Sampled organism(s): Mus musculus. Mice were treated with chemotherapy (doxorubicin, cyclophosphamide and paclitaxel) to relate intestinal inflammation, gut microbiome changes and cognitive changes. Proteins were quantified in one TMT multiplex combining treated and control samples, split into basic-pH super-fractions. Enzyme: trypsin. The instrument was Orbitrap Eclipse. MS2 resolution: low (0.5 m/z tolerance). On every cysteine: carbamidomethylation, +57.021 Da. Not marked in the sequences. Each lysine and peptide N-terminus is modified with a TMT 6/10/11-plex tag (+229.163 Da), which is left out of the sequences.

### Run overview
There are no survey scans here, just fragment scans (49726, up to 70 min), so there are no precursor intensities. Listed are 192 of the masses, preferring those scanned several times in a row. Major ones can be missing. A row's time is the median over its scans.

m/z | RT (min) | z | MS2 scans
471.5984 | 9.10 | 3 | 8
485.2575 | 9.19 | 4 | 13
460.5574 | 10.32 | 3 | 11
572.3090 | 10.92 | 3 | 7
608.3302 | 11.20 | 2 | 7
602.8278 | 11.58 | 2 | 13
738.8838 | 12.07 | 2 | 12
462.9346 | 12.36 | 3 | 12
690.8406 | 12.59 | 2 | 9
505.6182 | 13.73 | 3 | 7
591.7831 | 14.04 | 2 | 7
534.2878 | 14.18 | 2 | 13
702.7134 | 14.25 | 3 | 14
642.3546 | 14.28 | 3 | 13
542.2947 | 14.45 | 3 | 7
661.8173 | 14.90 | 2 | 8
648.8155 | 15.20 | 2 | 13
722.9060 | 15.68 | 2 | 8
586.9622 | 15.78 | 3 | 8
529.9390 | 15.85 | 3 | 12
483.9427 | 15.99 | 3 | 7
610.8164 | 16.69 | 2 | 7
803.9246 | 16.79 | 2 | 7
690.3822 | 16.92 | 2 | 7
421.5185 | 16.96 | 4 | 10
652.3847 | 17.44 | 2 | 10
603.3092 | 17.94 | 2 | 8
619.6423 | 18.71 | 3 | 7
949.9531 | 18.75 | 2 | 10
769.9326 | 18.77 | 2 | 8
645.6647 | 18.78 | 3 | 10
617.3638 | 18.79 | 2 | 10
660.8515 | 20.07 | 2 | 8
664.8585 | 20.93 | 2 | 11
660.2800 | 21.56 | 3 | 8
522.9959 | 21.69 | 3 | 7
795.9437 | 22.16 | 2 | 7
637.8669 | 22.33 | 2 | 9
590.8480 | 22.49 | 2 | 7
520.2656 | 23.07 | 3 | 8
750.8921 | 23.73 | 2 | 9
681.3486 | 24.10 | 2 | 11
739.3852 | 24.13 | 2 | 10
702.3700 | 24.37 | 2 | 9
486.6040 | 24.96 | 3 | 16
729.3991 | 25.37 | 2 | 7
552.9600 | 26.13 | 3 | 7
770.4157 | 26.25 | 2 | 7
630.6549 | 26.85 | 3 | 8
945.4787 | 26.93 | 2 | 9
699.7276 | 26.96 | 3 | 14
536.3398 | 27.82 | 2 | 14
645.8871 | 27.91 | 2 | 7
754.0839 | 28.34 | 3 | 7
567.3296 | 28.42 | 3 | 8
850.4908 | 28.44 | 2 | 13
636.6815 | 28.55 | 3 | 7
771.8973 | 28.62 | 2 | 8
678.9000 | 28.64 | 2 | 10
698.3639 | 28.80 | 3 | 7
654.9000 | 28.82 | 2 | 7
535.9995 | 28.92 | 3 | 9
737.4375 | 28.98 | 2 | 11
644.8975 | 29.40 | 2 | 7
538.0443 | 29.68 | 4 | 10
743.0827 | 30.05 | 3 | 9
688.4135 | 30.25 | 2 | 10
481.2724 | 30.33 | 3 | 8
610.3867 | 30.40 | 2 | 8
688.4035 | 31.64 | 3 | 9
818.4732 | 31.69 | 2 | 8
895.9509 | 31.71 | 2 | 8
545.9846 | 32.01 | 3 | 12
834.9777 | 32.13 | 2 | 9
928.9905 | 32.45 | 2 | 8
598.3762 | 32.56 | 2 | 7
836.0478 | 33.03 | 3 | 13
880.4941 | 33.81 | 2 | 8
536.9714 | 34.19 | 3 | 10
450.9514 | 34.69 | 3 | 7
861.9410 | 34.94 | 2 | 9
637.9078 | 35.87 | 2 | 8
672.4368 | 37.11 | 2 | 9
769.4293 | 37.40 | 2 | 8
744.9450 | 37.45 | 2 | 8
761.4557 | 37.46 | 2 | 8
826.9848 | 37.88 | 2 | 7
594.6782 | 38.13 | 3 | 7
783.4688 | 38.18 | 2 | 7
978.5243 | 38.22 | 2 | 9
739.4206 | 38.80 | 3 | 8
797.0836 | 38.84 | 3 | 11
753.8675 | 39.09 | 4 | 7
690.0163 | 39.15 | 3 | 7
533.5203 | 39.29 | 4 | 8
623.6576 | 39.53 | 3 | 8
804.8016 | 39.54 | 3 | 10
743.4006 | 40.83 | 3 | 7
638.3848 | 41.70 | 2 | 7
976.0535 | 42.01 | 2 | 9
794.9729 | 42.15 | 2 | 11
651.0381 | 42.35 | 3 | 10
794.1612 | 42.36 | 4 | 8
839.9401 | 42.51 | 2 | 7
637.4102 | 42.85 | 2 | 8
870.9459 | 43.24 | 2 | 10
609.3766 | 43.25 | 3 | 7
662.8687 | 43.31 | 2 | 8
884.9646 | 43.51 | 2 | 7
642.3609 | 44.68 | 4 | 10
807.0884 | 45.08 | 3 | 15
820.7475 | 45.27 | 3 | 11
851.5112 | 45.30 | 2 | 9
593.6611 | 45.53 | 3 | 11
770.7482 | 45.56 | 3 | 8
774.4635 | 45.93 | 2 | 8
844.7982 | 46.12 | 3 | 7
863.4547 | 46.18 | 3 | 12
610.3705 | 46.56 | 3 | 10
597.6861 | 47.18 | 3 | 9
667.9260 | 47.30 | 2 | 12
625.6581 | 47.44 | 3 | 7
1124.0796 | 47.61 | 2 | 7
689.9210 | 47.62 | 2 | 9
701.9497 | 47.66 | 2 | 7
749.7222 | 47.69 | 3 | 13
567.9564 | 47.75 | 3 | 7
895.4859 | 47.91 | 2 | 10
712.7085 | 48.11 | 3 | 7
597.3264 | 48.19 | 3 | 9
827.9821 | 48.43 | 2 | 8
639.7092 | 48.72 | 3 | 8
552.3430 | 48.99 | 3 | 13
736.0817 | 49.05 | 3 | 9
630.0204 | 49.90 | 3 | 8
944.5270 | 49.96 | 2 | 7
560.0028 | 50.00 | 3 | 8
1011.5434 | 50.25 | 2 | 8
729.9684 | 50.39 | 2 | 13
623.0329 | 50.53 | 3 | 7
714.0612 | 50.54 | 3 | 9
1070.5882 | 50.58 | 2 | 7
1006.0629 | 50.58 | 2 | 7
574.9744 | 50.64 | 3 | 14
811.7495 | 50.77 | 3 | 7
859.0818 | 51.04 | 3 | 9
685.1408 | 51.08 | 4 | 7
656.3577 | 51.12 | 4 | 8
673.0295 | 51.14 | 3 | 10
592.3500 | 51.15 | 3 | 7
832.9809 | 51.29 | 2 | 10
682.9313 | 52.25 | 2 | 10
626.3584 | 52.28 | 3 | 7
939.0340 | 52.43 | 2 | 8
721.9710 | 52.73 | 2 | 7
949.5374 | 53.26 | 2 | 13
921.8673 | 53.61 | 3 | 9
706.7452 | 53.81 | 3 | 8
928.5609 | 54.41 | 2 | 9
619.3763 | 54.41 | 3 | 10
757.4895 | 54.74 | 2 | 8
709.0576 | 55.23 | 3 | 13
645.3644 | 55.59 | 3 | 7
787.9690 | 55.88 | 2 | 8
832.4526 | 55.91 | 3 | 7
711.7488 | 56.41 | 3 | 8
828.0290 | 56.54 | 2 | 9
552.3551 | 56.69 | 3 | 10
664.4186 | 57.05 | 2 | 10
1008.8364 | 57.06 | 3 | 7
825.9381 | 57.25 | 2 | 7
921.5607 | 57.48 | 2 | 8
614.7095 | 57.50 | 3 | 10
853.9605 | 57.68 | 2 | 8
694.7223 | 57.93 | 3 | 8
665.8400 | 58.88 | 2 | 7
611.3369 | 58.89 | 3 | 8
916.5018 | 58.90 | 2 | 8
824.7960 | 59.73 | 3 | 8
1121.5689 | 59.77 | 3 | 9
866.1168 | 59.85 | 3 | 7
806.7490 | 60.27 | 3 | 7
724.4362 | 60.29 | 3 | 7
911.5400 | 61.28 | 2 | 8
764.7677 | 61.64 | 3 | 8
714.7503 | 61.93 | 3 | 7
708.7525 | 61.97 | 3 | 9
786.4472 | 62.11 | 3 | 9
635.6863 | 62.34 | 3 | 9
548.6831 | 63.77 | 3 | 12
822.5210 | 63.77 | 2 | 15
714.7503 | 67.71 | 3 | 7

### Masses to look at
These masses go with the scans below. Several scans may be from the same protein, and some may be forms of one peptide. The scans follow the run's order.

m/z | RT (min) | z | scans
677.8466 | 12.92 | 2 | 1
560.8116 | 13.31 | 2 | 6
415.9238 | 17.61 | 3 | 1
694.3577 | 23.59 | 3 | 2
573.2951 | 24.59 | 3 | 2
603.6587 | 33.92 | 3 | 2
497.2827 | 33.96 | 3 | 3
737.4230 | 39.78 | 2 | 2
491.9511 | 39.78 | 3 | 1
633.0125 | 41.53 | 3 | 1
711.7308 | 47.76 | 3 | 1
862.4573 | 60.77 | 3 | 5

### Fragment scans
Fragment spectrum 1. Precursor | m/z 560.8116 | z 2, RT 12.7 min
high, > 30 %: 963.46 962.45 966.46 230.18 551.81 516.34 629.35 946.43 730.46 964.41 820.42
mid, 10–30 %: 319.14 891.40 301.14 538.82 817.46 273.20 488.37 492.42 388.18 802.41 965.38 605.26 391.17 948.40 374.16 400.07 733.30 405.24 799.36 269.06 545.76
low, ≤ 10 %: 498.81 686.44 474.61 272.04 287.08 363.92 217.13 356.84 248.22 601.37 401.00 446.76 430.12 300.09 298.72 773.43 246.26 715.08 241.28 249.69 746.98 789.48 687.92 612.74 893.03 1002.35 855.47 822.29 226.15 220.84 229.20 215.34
Peptide: ASQLTSER
Estimated confidence: 99%
Source protein: Intestinal-type alkaline phosphatase (Iap, P24822)
Ion assignments:
* 273.20 = a1
* 287.08 = y2-NH3
* 301.14 = b1
* 374.16 = y3-NH3
* 388.18 = b2
* 391.17 = y3
* 488.37 = a3
* 516.34 = b3
* 551.81 = parent-H2O 2+
* 601.37 = a4
* 605.26 = y5
* 629.35 = b4
* 730.46 = b5
* 733.30 = y6
* 789.48 = a6
* 799.36 = b6-H2O
* 802.41 = y7-H2O
* 817.46 = b6
* 820.42 = y7
* 946.43 = b7

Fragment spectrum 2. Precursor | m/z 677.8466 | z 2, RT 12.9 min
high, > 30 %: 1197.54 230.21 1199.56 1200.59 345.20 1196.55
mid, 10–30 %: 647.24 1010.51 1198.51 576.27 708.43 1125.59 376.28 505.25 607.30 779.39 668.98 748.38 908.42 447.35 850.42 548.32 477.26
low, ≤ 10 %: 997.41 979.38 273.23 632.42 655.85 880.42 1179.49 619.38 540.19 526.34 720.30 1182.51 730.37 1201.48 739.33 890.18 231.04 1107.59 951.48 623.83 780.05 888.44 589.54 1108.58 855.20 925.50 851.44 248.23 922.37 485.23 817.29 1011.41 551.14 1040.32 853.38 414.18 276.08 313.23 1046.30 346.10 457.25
Peptide: DCAATCAK
Estimated confidence: 99%
Source protein: Protein CASP (Cux1, P70403)
Ion assignments:
* 345.20 = b1
* 376.28 = y1
* 447.35 = y2
* 477.26 = a2
* 505.25 = b2
* 548.32 = a3
* 576.27 = b3
* 607.30 = y3
* 619.38 = a4
* 647.24 = b4
* 668.98 = parent-H2O 2+
* 708.43 = y4
* 730.37 = b5-H2O
* 748.38 = b5
* 779.39 = y5
* 850.42 = y6
* 851.44 = y6 M+1
* 880.42 = a6
* 908.42 = b6
* 951.48 = a7
* 979.38 = b7
* 1010.51 = y7
* 1011.41 = y7 M+1

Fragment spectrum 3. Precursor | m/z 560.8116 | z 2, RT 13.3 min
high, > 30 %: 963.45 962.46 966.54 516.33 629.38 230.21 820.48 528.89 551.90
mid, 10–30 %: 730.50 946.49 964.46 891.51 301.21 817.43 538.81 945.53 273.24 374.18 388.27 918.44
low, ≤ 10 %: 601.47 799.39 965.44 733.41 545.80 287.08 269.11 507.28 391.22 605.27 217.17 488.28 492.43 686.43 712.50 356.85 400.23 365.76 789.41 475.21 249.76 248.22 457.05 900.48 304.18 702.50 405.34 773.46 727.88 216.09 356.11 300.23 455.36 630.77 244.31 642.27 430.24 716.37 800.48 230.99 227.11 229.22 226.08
Same precursor as scan 1. Recurring here: that scan's b4, b5, b6, b7, y3, y5, y6 and y7.
Peptide: ASQLTSER
Estimated confidence: 99%
Source protein: Intestinal-type alkaline phosphatase (Iap, P24822)
Ion assignments:
* 273.24 = a1
* 287.08 = y2-NH3
* 301.21 = b1
* 304.18 = y2
* 374.18 = y3-NH3
* 388.27 = b2
* 391.22 = y3
* 475.21 = y4-NH3
* 488.28 = a3
* 516.33 = b3
* 551.90 = parent-H2O 2+
* 605.27 = y5
* 629.38 = b4
* 702.50 = a5
* 712.50 = b5-H2O
* 716.37 = y6-NH3
* 730.50 = b5
* 733.41 = y6
* 799.39 = b6-H2O
* 817.43 = b6
* 820.48 = y7
* 946.49 = b7

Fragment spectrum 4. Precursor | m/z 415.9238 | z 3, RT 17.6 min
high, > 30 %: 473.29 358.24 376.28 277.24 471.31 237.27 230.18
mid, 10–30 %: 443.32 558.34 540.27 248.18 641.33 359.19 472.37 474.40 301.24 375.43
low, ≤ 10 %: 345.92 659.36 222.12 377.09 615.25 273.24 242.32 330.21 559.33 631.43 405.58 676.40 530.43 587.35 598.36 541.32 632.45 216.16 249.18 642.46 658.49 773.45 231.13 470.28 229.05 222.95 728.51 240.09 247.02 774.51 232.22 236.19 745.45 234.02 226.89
Peptide: AGISTNPK
Estimated confidence: 99%
Source protein: Thioredoxin reductase 2, mitochondrial (Txnrd2, Q9JLT4)
Ion assignments:
* 237.27 = y2 2+
* 273.24 = a1
* 301.24 = b1
* 358.24 = b2
* 359.19 = b2 M+1
* 376.28 = y1
* 377.09 = y1 M+1
* 443.32 = a3
* 471.31 = b3
* 472.37 = b3 M+1
* 473.29 = y2
* 474.40 = y2 M+1
* 540.27 = b4-H2O
* 541.32 = b4-H2O M+1
* 558.34 = b4
* 559.33 = b4 M+1
* 587.35 = y3
* 641.33 = b5-H2O
* 642.46 = b5-H2O M+1
* 659.36 = b5
* 773.45 = b6
* 774.51 = b6 M+1

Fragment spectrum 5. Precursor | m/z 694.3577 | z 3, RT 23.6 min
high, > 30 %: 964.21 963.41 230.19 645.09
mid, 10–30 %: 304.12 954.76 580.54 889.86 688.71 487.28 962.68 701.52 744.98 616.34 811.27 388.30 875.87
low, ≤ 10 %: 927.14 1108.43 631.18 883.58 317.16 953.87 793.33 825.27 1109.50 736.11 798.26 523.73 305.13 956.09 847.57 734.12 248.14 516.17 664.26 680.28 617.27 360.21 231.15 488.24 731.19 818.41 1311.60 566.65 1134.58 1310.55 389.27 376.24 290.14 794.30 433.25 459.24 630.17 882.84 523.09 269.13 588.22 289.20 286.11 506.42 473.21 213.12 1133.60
Peptide: SAVEKGEELSCEER
Estimated confidence: 99%
Source protein: 14-3-3 protein sigma (Sfn, O70456)
Ion assignments:
* 286.11 = y2-H2O
* 289.20 = a1
* 304.12 = y2
* 317.16 = b1
* 360.21 = a2
* 388.30 = b2
* 389.27 = b2 M+1
* 433.25 = y3
* 459.24 = a3
* 487.28 = b3
* 488.24 = b3 M+1
* 580.54 = b7 2+
* 616.34 = b4
* 617.27 = b4 M+1
* 645.09 = b8 2+
* 680.28 = y5
* 688.71 = parent-H2O 3+
* 701.52 = b9 2+
* 744.98 = b10 2+
* 793.33 = y6
* 794.30 = y6 M+1
* 847.57 = y12 2+
* 882.84 = y13 2+
* 889.86 = b12 2+
* 953.87 = b13 2+
* 1108.43 = y9
* 1109.50 = y9 M+1

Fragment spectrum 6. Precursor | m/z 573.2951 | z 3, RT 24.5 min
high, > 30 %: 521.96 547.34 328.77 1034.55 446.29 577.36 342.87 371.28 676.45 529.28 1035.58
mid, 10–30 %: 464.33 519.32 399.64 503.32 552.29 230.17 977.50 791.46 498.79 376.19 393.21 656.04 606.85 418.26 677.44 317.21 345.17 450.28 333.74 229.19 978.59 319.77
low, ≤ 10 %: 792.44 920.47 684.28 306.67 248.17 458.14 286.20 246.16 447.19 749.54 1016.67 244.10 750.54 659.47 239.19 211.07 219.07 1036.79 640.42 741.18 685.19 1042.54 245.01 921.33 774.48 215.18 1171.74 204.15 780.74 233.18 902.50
Peptide: SETHGGEDVAIFAR
Estimated confidence: 99%
Source protein: Intestinal-type alkaline phosphatase (Iap, P24822)
Ion assignments:
* 229.19 = y2-NH3
* 246.16 = y2
* 317.21 = b1
* 342.87 = b4 2+
* 371.28 = b5 2+
* 376.19 = y3-NH3
* 393.21 = y3
* 399.64 = b6 2+
* 418.26 = a2
* 446.29 = b2
* 447.19 = b2 M+1
* 464.33 = b7 2+
* 519.32 = a3
* 521.96 = b8 2+
* 529.28 = b3-H2O
* 547.34 = b3
* 577.36 = y5
* 606.85 = b10 2+
* 659.47 = y6-NH3
* 676.45 = y6
* 677.44 = y6 M+1
* 684.28 = b4
* 685.19 = b4 M+1
* 774.48 = y7-NH3
* 791.46 = y7
* 792.44 = y7 M+1
* 902.50 = y8-H2O
* 920.47 = y8
* 921.33 = y8 M+1
* 977.50 = y9
* 978.59 = y9 M+1
* 1034.55 = y10
* 1035.58 = y10 M+1
* 1042.54 = b8
* 1171.74 = y11

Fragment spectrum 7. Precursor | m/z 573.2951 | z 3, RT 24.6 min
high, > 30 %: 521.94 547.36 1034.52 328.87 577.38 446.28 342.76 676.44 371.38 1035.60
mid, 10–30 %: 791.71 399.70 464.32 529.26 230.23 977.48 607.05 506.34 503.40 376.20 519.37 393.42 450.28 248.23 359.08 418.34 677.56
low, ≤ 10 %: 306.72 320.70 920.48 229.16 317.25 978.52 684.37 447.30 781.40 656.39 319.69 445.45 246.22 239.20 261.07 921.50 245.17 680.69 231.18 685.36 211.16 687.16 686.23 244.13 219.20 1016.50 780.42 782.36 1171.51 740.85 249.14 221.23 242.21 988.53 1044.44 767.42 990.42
Same precursor as scan 6 and at about the same time. Recurring here: scan 6's y2, y3, y5, y6, y8, y9, y10 and y11.
Peptide: SETHGGEDVAIFAR
Estimated confidence: 99%
Source protein: Intestinal-type alkaline phosphatase (Iap, P24822)
Ion assignments:
* 229.16 = y2-NH3
* 246.22 = y2
* 317.25 = b1
* 342.76 = b4 2+
* 371.38 = b5 2+
* 376.20 = y3-NH3
* 393.42 = y3
* 399.70 = b6 2+
* 418.34 = a2
* 446.28 = b2
* 447.30 = b2 M+1
* 464.32 = b7 2+
* 506.34 = y4
* 519.37 = a3
* 521.94 = b8 2+
* 529.26 = b3-H2O
* 547.36 = b3
* 577.38 = y5
* 607.05 = b10 2+
* 656.39 = a4
* 676.44 = y6
* 677.56 = y6 M+1
* 684.37 = b4
* 685.36 = b4 M+1
* 780.42 = b6-H2O
* 920.48 = y8
* 921.50 = y8 M+1
* 977.48 = y9
* 978.52 = y9 M+1
* 1016.50 = y10-H2O
* 1034.52 = y10
* 1035.60 = y10 M+1
* 1171.51 = y11

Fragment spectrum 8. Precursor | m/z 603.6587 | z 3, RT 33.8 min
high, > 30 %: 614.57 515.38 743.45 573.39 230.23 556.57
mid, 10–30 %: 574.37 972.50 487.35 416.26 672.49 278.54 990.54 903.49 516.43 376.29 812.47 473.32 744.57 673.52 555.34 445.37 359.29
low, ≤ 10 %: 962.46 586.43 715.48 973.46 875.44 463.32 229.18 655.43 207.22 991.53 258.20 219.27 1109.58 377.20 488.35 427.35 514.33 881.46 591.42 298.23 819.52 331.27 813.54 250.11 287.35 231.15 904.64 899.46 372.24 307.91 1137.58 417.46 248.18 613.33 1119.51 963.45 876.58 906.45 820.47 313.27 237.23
Peptide: EVDAMAGSAWVSK
Estimated confidence: 99%
Source protein: Isocitrate dehydrogenase [NAD] subunit, mitochondrial (Idh3a, A0A1L1STE6)
Ion assignments:
* 331.27 = a1
* 359.29 = b1
* 376.29 = y1
* 377.20 = y1 M+1
* 463.32 = y2
* 473.32 = y7-H2O 2+
* 555.34 = b3-H2O
* 573.39 = b3
* 819.52 = y5
* 820.47 = y5 M+1
* 903.49 = b7
* 904.64 = b7 M+1
* 906.45 = y6
* 972.50 = b8-H2O
* 973.46 = b8-H2O M+1
* 990.54 = b8
* 991.53 = b8 M+1

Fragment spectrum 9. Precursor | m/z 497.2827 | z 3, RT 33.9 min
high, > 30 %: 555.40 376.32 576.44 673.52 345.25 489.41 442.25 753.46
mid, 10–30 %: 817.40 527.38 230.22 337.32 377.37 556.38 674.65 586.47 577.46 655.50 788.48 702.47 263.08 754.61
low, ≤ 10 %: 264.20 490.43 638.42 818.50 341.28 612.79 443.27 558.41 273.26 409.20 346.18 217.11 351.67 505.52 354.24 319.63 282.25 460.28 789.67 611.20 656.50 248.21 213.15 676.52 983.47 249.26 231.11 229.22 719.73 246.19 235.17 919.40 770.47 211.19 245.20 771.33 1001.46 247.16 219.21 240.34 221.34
Peptide: DPLM(ox)DPSLK
Estimated confidence: 99%
Source protein: Intestinal-type alkaline phosphatase (Iap, P24822)
Ion assignments:
* 337.32 = y4 2+
* 345.25 = b1
* 351.67 = b4 2+
* 376.32 = y1
* 377.37 = y1 M+1
* 409.20 = b5 2+
* 442.25 = b2
* 443.27 = b2 M+1
* 489.41 = y2
* 490.43 = y2 M+1
* 527.38 = a3
* 555.40 = b3
* 556.38 = b3 M+1
* 558.41 = y3-H2O
* 576.44 = y3
* 577.46 = y3 M+1
* 655.50 = y4-H2O
* 673.52 = y4
* 674.65 = y4 M+1
* 702.47 = b4
* 788.48 = y5
* 789.67 = y5 M+1
* 817.40 = b5
* 818.50 = b5 M+1
* 983.47 = b7-H2O

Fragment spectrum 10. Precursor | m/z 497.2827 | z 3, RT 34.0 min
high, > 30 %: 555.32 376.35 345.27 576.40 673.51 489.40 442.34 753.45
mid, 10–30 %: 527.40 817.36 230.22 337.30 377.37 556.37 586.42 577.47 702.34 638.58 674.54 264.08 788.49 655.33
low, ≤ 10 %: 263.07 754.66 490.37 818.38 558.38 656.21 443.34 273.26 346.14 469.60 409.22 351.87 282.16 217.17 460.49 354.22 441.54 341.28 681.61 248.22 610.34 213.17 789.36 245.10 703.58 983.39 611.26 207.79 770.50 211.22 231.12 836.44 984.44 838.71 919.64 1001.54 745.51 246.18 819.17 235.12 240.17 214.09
Same precursor as scan 9 and at about the same time. Shared peaks include that scan's b5, b5 2+, y1, y2, y3, y4, y4 2+ and y5.
Peptide: DPLM(ox)DPSLK
Estimated confidence: 99%
Source protein: Intestinal-type alkaline phosphatase (Iap, P24822)
Ion assignments:
* 337.30 = y4 2+
* 345.27 = b1
* 351.87 = b4 2+
* 376.35 = y1
* 377.37 = y1 M+1
* 409.22 = b5 2+
* 442.34 = b2
* 443.34 = b2 M+1
* 489.40 = y2
* 490.37 = y2 M+1
* 527.40 = a3
* 555.32 = b3
* 556.37 = b3 M+1
* 558.38 = y3-H2O
* 576.40 = y3
* 577.47 = y3 M+1
* 673.51 = y4
* 674.54 = y4 M+1
* 702.34 = b4
* 770.50 = y5-H2O
* 788.49 = y5
* 789.36 = y5 M+1
* 817.36 = b5
* 818.38 = b5 M+1
* 1001.54 = b7

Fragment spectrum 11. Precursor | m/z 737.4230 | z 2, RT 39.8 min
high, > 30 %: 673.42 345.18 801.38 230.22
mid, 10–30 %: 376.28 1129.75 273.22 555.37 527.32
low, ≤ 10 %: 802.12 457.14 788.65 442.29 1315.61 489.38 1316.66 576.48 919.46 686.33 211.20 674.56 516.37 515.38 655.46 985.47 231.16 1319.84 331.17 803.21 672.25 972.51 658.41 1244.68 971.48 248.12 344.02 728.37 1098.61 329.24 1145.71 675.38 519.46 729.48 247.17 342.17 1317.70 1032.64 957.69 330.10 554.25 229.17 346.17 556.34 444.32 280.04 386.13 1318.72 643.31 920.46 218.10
Against scan 9, this peptide measures about 15.99 Da lighter. Shared peaks include scan 9's b1, b2, b3, y1, y2, y3, y4 and y5. Shifted by that mass: that scan's b4 to 686.33, b5 to 801.38.
Peptide: DPLMDPSLK
Estimated confidence: 99%
Source protein: Intestinal-type alkaline phosphatase (Iap, P24822)
Ion assignments:
* 345.18 = b1
* 376.28 = y1
* 442.29 = b2
* 489.38 = y2
* 527.32 = a3
* 555.37 = b3
* 556.34 = b3 M+1
* 576.48 = y3
* 655.46 = y4-H2O
* 658.41 = a4
* 673.42 = y4
* 674.56 = y4 M+1
* 686.33 = b4
* 728.37 = parent-H2O 2+
* 788.65 = y5
* 801.38 = b5
* 919.46 = y6
* 920.46 = y6 M+1
* 985.47 = b7
* 1098.61 = b8
* 1129.75 = y8

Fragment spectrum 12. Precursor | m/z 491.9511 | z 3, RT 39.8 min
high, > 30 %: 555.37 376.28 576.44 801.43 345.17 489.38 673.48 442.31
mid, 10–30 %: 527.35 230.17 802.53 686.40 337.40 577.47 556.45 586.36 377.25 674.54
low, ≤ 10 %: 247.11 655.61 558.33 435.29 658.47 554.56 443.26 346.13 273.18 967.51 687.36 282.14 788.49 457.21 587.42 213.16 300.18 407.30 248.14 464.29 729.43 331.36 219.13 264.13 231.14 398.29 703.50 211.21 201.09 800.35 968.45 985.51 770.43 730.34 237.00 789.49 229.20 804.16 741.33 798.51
Same neutral mass as scan 11, at another charge and at about the same time. Recurring here: that scan's b4, b5, b7, y1, y2, y3, y4 and y5.
Peptide: DPLMDPSLK
Estimated confidence: 99%
Source protein: Intestinal-type alkaline phosphatase (Iap, P24822)
Ion assignments:
* 337.40 = y4 2+
* 345.17 = b1
* 376.28 = y1
* 377.25 = y1 M+1
* 442.31 = b2
* 443.26 = b2 M+1
* 489.38 = y2
* 527.35 = a3
* 555.37 = b3
* 556.45 = b3 M+1
* 558.33 = y3-H2O
* 576.44 = y3
* 577.47 = y3 M+1
* 673.48 = y4
* 674.54 = y4 M+1
* 686.40 = b4
* 687.36 = b4 M+1
* 788.49 = y5
* 789.49 = y5 M+1
* 801.43 = b5
* 802.53 = b5 M+1
* 967.51 = b7-H2O
* 968.45 = b7-H2O M+1
* 985.51 = b7

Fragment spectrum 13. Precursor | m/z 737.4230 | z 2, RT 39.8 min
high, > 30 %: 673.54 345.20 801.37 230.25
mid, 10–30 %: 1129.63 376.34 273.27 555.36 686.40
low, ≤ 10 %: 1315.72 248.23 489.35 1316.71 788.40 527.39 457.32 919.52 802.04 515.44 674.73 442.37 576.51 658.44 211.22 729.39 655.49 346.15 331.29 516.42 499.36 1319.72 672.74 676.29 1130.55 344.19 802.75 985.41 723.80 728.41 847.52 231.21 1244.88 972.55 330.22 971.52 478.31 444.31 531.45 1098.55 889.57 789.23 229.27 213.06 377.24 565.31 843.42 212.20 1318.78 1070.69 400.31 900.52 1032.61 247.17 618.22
The same precursor as scan 11 and at about the same time. Recurring here: scan 11's b8, y1, y2, y3, y4, y5, y6 and y8.
Peptide: DPLMDPSLK
Estimated confidence: 99%
Source protein: Intestinal-type alkaline phosphatase (Iap, P24822)
Ion assignments:
* 345.20 = b1
* 376.34 = y1
* 377.24 = y1 M+1
* 442.37 = b2
* 489.35 = y2
* 527.39 = a3
* 555.36 = b3
* 576.51 = y3
* 655.49 = y4-H2O
* 658.44 = a4
* 673.54 = y4
* 674.73 = y4 M+1
* 686.40 = b4
* 728.41 = parent-H2O 2+
* 788.40 = y5
* 789.23 = y5 M+1
* 801.37 = b5
* 919.52 = y6
* 985.41 = b7
* 1032.61 = y7
* 1098.55 = b8
* 1129.63 = y8
* 1130.55 = y8 M+1

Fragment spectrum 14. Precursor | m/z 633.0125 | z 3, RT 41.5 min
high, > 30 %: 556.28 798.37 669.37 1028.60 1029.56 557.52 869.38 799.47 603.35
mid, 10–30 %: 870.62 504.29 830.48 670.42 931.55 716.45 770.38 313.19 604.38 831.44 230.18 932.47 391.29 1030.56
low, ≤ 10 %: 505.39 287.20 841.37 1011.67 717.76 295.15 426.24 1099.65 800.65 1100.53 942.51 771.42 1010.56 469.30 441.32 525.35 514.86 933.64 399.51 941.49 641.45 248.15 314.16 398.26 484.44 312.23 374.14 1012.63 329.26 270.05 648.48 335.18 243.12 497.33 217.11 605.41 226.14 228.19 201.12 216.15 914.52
Peptide: GPGDLEAPTNLVISER
Estimated confidence: 99%
Source protein: Collagen alpha-1(XII) chain (Col12a1, Q60847)
Ion assignments:
* 287.20 = b1
* 374.14 = y3-NH3
* 391.29 = y3
* 441.32 = b3
* 504.29 = y4
* 505.39 = y4 M+1
* 514.86 = y9 2+
* 525.35 = b9-H2O 2+
* 556.28 = b4
* 603.35 = y5
* 604.38 = y5 M+1
* 669.37 = b5
* 670.42 = b5 M+1
* 716.45 = y6
* 770.38 = a6
* 798.37 = b6
* 799.47 = b6 M+1
* 830.48 = y7
* 831.44 = y7 M+1
* 841.37 = a7
* 869.38 = b7
* 914.52 = y8-NH3
* 931.55 = y8
* 932.47 = y8 M+1
* 1010.56 = y9-H2O
* 1028.60 = y9
* 1029.56 = y9 M+1
* 1099.65 = y10

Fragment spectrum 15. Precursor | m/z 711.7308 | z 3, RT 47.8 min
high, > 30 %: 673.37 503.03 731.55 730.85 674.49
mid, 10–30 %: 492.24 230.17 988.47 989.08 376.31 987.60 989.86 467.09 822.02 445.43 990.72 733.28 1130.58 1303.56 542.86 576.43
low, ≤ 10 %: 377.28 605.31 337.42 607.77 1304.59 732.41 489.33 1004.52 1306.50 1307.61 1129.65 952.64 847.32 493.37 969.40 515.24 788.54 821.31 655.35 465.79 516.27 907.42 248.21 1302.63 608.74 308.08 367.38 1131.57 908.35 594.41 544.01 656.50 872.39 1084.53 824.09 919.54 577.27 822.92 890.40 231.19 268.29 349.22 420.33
Compared with scan 12, this peptide measures about 659.34 Da heavier. Recurring here: that scan's y1, y2, y3, y4 2+ and y5. Moved by the same mass: scan 12's b1 to 1004.52 (b6 here).
Peptide: FDIQRDPLMDPSLK
Estimated confidence: 99%
Source protein: Intestinal-type alkaline phosphatase (Iap, P24822)
Ion assignments:
* 337.42 = y4 2+
* 349.22 = a1
* 376.31 = y1
* 445.43 = b5 2+
* 489.33 = y2
* 492.24 = b2
* 493.37 = b2 M+1
* 503.03 = b6 2+
* 576.43 = y3
* 605.31 = b3
* 607.77 = b8 2+
* 655.35 = y4-H2O
* 673.37 = y4 or b9 2+
* 730.85 = b10 2+
* 733.28 = b4
* 788.54 = y5
* 872.39 = b5-NH3
* 919.54 = y6
* 987.60 = b6-NH3
* 1004.52 = b6
* 1084.53 = b7-NH3
* 1129.65 = y8

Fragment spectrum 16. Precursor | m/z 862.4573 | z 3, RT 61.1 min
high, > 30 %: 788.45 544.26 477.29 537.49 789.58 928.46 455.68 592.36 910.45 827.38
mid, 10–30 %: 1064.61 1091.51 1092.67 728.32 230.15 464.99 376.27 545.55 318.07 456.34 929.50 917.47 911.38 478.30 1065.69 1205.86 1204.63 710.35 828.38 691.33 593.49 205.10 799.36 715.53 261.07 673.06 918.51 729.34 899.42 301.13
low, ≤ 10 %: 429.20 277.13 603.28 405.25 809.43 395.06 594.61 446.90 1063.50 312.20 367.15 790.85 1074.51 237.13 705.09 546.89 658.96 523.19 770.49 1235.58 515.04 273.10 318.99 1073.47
Peptide: AQDPSVTYLM(ox)GLFEPVDTK
Estimated confidence: 99%
Source protein: Intestinal-type alkaline phosphatase (Iap, P24822)
Ion assignments:
* 273.10 = a1
* 301.13 = b1
* 376.27 = y1
* 429.20 = b2
* 477.29 = y2
* 478.30 = y2 M+1
* 544.26 = b3
* 592.36 = y3
* 593.49 = y3 M+1
* 603.28 = b9 2+
* 691.33 = y4 or y10 2+
* 705.09 = b11 2+
* 710.35 = b5-H2O
* 728.32 = b5
* 729.34 = b5 M+1
* 770.49 = y5-H2O
* 788.45 = y5
* 789.58 = y5 M+1
* 809.43 = b6-H2O
* 827.38 = b6
* 828.38 = b6 M+1
* 899.42 = b14 2+ or y6-H2O
* 910.45 = b7-H2O
* 911.38 = b7-H2O M+1
* 917.47 = y6
* 918.51 = y6 M+1
* 928.46 = b7
* 1063.50 = a8
* 1064.61 = y7
* 1065.69 = y7 M+1
* 1073.47 = b8-H2O
* 1074.51 = b8-NH3
* 1091.51 = b8
* 1204.63 = b9

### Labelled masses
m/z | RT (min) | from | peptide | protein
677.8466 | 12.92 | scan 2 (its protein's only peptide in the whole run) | DCAATCAK | Cux1 (rests on one peptide)
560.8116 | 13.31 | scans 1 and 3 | ASQLTSER | Iap
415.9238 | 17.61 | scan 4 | AGISTNPK | Txnrd2
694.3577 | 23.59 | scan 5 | SAVEKGEELSCEER | Sfn
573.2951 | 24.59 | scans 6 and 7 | SETHGGEDVAIFAR | Iap
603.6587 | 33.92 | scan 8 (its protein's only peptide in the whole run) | EVDAMAGSAWVSK | Idh3a (rests on one peptide)
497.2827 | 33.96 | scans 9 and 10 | DPLM(ox)DPSLK | Iap
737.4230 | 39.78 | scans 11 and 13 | DPLMDPSLK | Iap
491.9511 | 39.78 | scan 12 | DPLMDPSLK | Iap
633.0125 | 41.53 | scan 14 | GPGDLEAPTNLVISER | Col12a1
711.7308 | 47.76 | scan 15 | FDIQRDPLMDPSLK | Iap
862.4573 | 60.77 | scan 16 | AQDPSVTYLM(ox)GLFEPVDTK | Iap

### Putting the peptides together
- Scans 1, 3, 6, 7, 9, 10, 11, 12, 13, 15 and 16: 5 peptides of Intestinal-type alkaline phosphatase (Iap, P24822). These scans cover residues 276-308, 360-367 and 447-460 of its 559 residues.